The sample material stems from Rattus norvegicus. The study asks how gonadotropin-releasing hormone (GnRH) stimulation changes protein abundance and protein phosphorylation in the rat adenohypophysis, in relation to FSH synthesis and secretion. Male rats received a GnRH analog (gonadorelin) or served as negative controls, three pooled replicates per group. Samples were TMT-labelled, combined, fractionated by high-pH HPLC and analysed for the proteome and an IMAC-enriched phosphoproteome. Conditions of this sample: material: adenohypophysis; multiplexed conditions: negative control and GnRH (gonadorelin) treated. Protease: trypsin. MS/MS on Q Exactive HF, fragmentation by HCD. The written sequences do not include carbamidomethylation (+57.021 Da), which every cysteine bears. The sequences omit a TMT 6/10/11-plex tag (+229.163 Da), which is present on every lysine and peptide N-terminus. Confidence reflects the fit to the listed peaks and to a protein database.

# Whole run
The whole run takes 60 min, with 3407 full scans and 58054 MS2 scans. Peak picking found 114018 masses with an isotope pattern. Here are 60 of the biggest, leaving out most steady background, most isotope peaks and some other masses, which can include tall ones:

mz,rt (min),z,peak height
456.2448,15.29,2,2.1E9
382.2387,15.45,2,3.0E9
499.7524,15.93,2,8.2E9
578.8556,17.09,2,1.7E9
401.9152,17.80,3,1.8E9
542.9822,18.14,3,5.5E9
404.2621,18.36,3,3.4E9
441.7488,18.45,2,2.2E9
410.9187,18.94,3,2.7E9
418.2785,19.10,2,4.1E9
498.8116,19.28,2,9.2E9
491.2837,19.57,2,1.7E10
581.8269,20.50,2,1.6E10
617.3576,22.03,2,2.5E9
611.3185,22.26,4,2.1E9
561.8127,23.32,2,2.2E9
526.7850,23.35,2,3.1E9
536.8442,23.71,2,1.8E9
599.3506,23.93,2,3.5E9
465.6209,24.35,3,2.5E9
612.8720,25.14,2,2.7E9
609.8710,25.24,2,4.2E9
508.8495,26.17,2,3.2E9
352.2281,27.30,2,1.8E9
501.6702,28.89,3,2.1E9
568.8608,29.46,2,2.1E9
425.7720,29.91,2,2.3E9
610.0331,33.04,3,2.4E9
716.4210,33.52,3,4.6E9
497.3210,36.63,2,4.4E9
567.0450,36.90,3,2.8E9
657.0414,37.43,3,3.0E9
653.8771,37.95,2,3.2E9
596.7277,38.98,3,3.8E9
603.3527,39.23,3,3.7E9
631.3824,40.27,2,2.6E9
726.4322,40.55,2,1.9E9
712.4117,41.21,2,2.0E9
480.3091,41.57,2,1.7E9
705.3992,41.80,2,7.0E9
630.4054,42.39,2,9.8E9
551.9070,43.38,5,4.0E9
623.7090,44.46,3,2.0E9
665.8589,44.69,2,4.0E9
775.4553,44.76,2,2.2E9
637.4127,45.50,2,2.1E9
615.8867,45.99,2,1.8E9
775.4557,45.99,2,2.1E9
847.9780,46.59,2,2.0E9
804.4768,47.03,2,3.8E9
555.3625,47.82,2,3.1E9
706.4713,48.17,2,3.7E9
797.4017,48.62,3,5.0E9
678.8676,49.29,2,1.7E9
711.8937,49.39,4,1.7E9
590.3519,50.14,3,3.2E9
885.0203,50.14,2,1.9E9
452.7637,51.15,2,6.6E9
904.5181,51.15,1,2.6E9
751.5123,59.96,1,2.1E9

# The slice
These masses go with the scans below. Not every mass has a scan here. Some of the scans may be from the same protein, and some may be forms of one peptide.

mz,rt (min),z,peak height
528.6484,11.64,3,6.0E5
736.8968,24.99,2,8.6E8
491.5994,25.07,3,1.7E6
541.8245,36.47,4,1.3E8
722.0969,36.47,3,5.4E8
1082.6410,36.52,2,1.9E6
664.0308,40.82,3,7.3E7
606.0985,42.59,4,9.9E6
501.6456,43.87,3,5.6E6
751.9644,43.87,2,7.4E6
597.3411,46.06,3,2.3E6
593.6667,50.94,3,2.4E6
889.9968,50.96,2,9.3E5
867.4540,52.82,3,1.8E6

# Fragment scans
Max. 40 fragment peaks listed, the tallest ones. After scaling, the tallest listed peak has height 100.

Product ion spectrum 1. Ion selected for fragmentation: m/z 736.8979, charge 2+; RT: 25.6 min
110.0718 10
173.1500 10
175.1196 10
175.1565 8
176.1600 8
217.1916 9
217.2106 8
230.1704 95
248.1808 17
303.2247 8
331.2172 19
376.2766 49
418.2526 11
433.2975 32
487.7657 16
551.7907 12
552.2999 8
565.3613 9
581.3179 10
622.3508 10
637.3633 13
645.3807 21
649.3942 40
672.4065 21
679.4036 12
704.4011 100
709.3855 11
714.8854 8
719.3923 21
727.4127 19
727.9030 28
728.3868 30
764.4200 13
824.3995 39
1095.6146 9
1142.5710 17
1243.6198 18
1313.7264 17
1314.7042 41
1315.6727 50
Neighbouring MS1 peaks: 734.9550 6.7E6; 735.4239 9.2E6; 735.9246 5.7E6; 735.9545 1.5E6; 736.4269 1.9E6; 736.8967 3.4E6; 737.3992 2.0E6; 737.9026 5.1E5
Candidate: TSYQDCIK
Certainty: 99%
Protein: Serotransferrin (Tf, P12346)
Fragment matches:
- intact tag, 230.1704
- a1, 303.2247
- b1, 331.2172
- y1, 376.2766
- b2, 418.2526
- b3, 581.3179
- y3, 649.3942
- b4, 709.3855
- prec-H2O^2, 727.9030
- prec-NH3^2, 728.3868
- y4, 764.4200
- b5, 824.3995
- y7, 1142.5710

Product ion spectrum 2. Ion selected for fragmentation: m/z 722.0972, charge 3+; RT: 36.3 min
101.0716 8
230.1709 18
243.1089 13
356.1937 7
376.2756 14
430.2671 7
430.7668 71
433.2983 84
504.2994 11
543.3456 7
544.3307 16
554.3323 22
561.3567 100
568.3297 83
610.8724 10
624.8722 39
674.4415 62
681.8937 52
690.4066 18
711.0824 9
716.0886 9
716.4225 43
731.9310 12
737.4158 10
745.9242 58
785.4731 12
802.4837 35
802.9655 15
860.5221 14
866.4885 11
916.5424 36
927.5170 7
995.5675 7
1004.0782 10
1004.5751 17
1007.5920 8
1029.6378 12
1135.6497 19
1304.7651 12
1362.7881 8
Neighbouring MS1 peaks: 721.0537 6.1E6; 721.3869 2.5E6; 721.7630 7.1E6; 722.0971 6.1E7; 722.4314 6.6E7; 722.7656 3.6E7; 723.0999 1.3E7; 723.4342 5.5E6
Candidate: KGTDFQLNQLQGK
Certainty: 99%
Protein: Serotransferrin (Tf, P12346)
Fragment matches:
- imm(Q), 101.0716
- intact tag, 230.1709
- int(NQ), 243.1089
- int(QLN), 356.1937
- y1, 376.2756
- b4^2, 430.7668
- y2, 433.2983
- b5^2, 504.2994
- y3-H2O, 543.3456
- y3-NH3, 544.3307
- y3, 561.3567
- b6^2, 568.3297
- b7^2, 624.8722
- y4, 674.4415
- b8^2, 681.8937
- prec-H2O^3, 716.0886
- prec-NH3^3, 716.4225
- b9-NH3^2, 737.4158
- b9^2, 745.9242
- y5-NH3, 785.4731
- b4, 860.5221
- b11^2, 866.4885
- y6, 916.5424
- b5, 1007.5920
- y7, 1029.6378
- b6, 1135.6497
- y9, 1304.7651
- b8, 1362.7881

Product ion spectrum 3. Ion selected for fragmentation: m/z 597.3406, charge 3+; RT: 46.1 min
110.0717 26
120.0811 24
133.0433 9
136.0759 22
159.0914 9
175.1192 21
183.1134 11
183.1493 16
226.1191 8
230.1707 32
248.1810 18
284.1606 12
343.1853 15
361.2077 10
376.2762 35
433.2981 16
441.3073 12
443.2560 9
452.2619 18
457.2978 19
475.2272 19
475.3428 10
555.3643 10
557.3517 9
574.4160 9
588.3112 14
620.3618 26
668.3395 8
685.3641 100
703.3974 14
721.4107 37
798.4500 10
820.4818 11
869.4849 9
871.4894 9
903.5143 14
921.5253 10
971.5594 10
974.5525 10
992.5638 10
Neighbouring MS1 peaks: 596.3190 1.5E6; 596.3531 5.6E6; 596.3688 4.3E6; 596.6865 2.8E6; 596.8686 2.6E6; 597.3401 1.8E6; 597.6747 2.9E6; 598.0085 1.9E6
Candidate: NIYTVTALPIGNER
Certainty: 99%
Protein: Protein argonaute-1 (Ago1, A0A8I5Y871)
Fragment matches:
- imm(Y), 136.0759
- y1, 175.1192
- intact tag, 230.1707
- y6^2, 343.1853
- b2, 457.2978
- y4, 475.2272
- y5, 588.3112
- b3, 620.3618
- y6-NH3, 668.3395
- y6, 685.3641
- b4-H2O, 703.3974
- b4, 721.4107
- y7, 798.4500
- b5, 820.4818
- y8, 869.4849
- b6-H2O, 903.5143
- b6, 921.5253
- b7-H2O, 974.5525
- b7, 992.5638

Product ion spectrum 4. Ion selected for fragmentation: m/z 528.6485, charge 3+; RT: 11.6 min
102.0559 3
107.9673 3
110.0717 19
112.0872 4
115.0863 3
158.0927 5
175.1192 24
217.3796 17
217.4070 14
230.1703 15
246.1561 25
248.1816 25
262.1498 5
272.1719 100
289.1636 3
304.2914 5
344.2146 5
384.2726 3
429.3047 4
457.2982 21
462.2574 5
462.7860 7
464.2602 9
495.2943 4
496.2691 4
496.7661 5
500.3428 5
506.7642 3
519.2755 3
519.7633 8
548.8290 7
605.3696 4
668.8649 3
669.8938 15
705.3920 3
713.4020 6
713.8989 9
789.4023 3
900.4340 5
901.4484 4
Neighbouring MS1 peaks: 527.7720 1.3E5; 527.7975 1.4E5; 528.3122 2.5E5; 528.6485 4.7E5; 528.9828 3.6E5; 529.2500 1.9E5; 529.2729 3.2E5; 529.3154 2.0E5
Candidate: KAHEATLEAR
Certainty: 99%
Protein: ELKS/Rab6-interacting/CAST family member 1 (Erc1, Q811U3)
Fragment matches:
- imm(E), 102.0559
- imm(H), 110.0717
- imm(R-NH3), 112.0872
- y1-NH3, 158.0927
- y1, 175.1192
- intact tag, 230.1703
- y2, 246.1561
- b4^2, 462.7860
- b6^2, 548.8290
- b7^2, 605.3696
- b8^2, 669.8938
- y7, 789.4023

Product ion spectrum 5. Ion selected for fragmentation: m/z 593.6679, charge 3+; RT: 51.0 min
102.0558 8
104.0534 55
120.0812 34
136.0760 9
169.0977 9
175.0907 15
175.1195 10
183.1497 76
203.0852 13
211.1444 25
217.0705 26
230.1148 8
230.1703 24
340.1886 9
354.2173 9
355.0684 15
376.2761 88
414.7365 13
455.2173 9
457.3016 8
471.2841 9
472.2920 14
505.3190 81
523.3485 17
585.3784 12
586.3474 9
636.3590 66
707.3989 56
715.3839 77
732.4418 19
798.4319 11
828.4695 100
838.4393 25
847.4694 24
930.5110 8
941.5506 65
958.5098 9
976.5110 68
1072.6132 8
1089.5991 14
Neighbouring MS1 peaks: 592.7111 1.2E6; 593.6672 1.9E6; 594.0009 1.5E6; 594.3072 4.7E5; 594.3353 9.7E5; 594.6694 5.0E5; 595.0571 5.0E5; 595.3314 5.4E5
Candidate: QVEELLMAMEK
Certainty: 99%
Protein: ELKS/Rab6-interacting/CAST family member 1 (Erc1, Q811U3)
Fragment matches:
- imm(E), 102.0558
- imm(M), 104.0534
- int(MA-CO), 175.0907
- int(MA), 203.0852
- intact tag, 230.1703
- y1, 376.2761
- b2, 457.3016
- y2, 505.3190
- b3, 586.3474
- y3, 636.3590
- y4, 707.3989
- b4, 715.3839
- b5, 828.4695
- y5, 838.4393
- b6, 941.5506

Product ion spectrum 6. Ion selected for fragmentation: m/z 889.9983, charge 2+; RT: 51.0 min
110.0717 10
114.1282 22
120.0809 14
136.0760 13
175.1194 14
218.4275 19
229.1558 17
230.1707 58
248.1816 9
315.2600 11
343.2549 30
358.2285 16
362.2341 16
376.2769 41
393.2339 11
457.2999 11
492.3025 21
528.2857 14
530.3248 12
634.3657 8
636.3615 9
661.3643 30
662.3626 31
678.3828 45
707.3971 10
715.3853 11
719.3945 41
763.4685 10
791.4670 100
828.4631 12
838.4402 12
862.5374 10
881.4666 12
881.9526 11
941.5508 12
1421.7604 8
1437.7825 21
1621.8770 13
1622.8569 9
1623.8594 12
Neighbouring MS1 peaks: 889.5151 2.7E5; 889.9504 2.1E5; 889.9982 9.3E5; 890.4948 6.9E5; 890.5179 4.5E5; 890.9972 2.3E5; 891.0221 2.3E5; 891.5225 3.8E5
The same neutral mass as scan 5, in a different charge state and at about the same time. The peaks in common include scan 5's b2, b4, b5, b6, y1, y3, y4 and y5.
Candidate: QVEELLMAMEK
Certainty: 99%
Protein: ELKS/Rab6-interacting/CAST family member 1 (Erc1, Q811U3)
Fragment matches:
- intact tag, 230.1707
- b1, 358.2285
- y1, 376.2769
- b2, 457.2999
- y3, 636.3615
- y4, 707.3971
- b4, 715.3853
- b5, 828.4631
- y5, 838.4402
- b6, 941.5508
- y10, 1421.7604

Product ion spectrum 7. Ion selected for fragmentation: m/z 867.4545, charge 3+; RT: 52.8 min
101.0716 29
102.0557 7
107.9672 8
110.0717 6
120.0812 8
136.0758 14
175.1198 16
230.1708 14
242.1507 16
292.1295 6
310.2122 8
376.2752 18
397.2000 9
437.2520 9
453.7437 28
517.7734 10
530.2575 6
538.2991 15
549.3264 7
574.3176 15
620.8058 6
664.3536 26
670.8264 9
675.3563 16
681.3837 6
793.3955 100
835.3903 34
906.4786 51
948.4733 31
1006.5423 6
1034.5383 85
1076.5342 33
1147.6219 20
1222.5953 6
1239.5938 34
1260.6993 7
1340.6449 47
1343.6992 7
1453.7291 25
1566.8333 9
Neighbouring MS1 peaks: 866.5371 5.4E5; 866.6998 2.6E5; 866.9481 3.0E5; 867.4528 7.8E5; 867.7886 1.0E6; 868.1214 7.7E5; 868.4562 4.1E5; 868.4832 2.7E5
Candidate: FTADELQILTYQLCHTYVR
Certainty: 60%
Next best: FTADELQLLTYQLCHTYVR 35%
Protein: Protein argonaute-1 (Ago1, A0A8I5Y871)
Fragment matches for the first candidate:
- imm(Q), 101.0716
- imm(E), 102.0557
- imm(H), 110.0717
- imm(F), 120.0812
- imm(Y), 136.0758
- y1, 175.1198
- intact tag, 230.1708
- int(LQ), 242.1507
- int(YQ), 292.1295
- y3, 437.2520
- y8-NH3^2, 530.2575
- y4, 538.2991
- b3, 549.3264
- b4, 664.3536
- y10^2, 670.8264
- y5, 675.3563
- b5, 793.3955
- y6, 835.3903
- b6, 906.4786
- y7, 948.4733
- a7, 1006.5423
- b7, 1034.5383
- y8, 1076.5342
- b8, 1147.6219
- y9, 1239.5938
- b9, 1260.6993
- y10, 1340.6449
- y11, 1453.7291

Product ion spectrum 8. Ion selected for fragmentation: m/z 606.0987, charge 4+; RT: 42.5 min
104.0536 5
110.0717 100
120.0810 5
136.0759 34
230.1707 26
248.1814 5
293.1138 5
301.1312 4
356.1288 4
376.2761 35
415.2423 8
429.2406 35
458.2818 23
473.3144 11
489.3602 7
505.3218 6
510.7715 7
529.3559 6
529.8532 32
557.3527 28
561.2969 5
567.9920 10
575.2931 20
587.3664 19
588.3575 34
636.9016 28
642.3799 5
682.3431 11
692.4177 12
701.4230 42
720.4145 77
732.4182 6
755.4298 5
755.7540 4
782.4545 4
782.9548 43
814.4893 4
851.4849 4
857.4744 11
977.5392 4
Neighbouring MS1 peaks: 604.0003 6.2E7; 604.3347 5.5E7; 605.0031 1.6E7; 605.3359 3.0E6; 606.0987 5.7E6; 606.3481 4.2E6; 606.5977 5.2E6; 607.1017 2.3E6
Candidate: IDVYHYEVDIKPDK
Certainty: 99%
Protein: Protein argonaute-1 (Ago1, A0A8I5Y871)
Fragment matches:
- imm(H), 110.0717
- imm(Y), 136.0759
- intact tag, 230.1707
- int(YE), 293.1138
- int(YH), 301.1312
- y1, 376.2761
- b5^2, 429.2406
- b2, 458.2818
- y4^2, 473.3144
- b6^2, 510.7715
- a3, 529.3559
- y5^2, 529.8532
- b3, 557.3527
- y10^3, 567.9920
- b7^2, 575.2931
- y6^2, 587.3664
- y3, 588.3575
- y7^2, 636.9016
- b9^2, 682.3431
- y8-H2O^2, 692.4177
- y8^2, 701.4230
- b4, 720.4145
- y9^2, 782.9548
- y10^2, 851.4849
- b5, 857.4744

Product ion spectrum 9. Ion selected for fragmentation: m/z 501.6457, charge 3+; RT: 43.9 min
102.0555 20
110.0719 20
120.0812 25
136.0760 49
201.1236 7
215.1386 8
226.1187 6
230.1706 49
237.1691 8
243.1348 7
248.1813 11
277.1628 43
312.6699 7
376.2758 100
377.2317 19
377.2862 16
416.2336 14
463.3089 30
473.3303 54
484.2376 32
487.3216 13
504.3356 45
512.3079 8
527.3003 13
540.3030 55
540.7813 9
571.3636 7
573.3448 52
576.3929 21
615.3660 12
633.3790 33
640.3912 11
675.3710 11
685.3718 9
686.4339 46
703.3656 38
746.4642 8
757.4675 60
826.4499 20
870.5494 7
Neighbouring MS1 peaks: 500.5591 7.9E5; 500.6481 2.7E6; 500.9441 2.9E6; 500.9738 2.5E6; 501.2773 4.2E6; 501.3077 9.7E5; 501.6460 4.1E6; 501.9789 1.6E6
Candidate: TLEIALEQK
Certainty: 99%
Protein: ELKS/Rab6-interacting/CAST family member 1 (Erc1, Q811U3)
Fragment matches:
- imm(E), 102.0555
- intact tag, 230.1706
- y1, 376.2758
- y2, 504.3356
- b3, 573.3448
- y3-H2O, 615.3660
- y3, 633.3790
- b4, 686.4339
- y4, 746.4642
- b5, 757.4675
- b6, 870.5494

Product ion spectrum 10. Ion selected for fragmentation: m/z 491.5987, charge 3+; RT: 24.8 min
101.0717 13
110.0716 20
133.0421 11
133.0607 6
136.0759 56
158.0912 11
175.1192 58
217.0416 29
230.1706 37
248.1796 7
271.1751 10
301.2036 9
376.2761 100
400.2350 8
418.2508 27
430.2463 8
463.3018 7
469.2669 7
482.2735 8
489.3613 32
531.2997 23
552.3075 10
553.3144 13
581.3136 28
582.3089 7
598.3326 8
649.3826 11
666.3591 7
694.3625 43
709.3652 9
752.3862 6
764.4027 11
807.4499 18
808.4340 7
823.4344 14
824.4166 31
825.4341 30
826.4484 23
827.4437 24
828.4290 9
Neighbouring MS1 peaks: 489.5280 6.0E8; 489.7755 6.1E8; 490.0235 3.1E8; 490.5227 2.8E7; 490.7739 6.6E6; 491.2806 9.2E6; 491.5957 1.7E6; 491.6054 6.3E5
Same neutral mass as scan 1, at another charge. The peaks in common include that scan's b2, b3, y1 and y3.
Candidate: TSYQDCIK
Certainty: 99%
Protein: Serotransferrin (Tf, P12346)
Fragment matches:
- imm(Q), 101.0717
- imm(C(cam)), 133.0421
- imm(Y), 136.0759
- intact tag, 230.1706
- y1, 376.2761
- b2-H2O, 400.2350
- b2, 418.2508
- y2, 489.3613
- a3, 553.3144
- b3, 581.3136
- y3, 649.3826
- b4, 709.3652

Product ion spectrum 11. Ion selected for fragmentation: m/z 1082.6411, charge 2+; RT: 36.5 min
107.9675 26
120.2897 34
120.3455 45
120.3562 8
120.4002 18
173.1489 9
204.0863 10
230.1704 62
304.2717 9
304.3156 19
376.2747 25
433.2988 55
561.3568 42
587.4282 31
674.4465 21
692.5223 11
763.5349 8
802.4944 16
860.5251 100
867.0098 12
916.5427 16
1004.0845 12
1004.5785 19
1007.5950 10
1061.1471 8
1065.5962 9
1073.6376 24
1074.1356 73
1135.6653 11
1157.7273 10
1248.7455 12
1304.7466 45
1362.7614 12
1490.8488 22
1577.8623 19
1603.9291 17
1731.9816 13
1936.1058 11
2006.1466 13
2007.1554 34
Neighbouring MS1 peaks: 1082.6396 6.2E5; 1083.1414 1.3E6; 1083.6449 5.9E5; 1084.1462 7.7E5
The same neutral mass as scan 2, in a different charge state and at about the same time. Shared peaks include scan 2's b6, b8, y1, y2, y3, y4, y6 and y9.
Candidate: KGTDFQLNQLQGK
Certainty: 99%
Protein: Serotransferrin (Tf, P12346)
Fragment matches:
- intact tag, 230.1704
- y1, 376.2747
- y2, 433.2988
- y3, 561.3568
- b1, 587.4282
- y4, 674.4465
- y5, 802.4944
- b4, 860.5251
- y6, 916.5427
- b5, 1007.5950
- prec-H2O^2, 1073.6376
- prec-NH3^2, 1074.1356
- b6, 1135.6653
- b7, 1248.7455
- y9, 1304.7466
- b8, 1362.7614
- b9, 1490.8488
- y12, 1577.8623
- b10, 1603.9291
- b11, 1731.9816

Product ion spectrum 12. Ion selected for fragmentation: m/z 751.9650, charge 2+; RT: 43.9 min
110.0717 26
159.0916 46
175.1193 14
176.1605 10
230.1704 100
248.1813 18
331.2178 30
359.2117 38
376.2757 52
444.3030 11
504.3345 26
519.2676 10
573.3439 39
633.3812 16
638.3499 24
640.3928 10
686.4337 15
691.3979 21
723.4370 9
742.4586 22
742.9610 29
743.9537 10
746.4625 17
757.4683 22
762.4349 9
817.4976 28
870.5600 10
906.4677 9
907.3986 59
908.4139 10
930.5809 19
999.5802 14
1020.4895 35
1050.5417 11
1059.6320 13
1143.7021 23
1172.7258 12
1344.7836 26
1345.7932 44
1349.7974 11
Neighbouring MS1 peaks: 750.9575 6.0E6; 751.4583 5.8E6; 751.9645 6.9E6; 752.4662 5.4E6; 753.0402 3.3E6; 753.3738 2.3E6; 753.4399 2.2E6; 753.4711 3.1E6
The same neutral mass as scan 9, in a different charge state and at about the same time. Recurring here: that scan's b3, b4, b5, b6, y1, y2, y3 and y4.
Candidate: TLEIALEQK
Certainty: 99%
Protein: ELKS/Rab6-interacting/CAST family member 1 (Erc1, Q811U3)
Fragment matches:
- intact tag, 230.1704
- b1, 331.2178
- y1, 376.2757
- b2, 444.3030
- y2, 504.3345
- b3, 573.3439
- y3, 633.3812
- b4, 686.4337
- prec-H2O^2, 742.9610
- y4, 746.4625
- b5, 757.4683
- y5, 817.4976
- b6, 870.5600
- y6, 930.5809
- b7, 999.5802
- y7, 1059.6320
- y8, 1172.7258

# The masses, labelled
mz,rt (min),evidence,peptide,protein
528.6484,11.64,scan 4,KAHEATLEAR,Erc1
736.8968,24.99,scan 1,TSYQDCIK,Tf
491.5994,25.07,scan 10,TSYQDCIK,Tf
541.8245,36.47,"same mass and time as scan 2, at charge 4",KGTDFQLNQLQGK,Tf
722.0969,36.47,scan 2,KGTDFQLNQLQGK,Tf
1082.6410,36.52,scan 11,KGTDFQLNQLQGK,Tf
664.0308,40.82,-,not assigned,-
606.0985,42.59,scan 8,IDVYHYEVDIKPDK,Ago1
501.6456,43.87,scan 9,TLEIALEQK,Erc1
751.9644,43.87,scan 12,TLEIALEQK,Erc1
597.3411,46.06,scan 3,NIYTVTALPIGNER,Ago1
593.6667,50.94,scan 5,QVEELLMAMEK,Erc1
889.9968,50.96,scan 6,QVEELLMAMEK,Erc1
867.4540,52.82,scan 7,FTADELQILTYQLCHTYVR (I or L uncertain),Ago1

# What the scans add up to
- Scans 1, 2, 10 and 11: 2 peptides of Serotransferrin (Tf, P12346). These scans cover residues 62-69 and 122-134 of its 698 residues.
- Scans 3, 7 and 8: 3 peptides of Protein argonaute-1 (Ago1, A0A8I5Y871). These scans cover residues 61-74, 108-121 and 783-801 of its 868 residues.
- Scans 4, 5, 6, 9 and 12: 3 peptides of ELKS/Rab6-interacting/CAST family member 1 (Erc1, Q811U3). These scans cover residues 670-678, 691-700 and 805-815 of its 948 residues.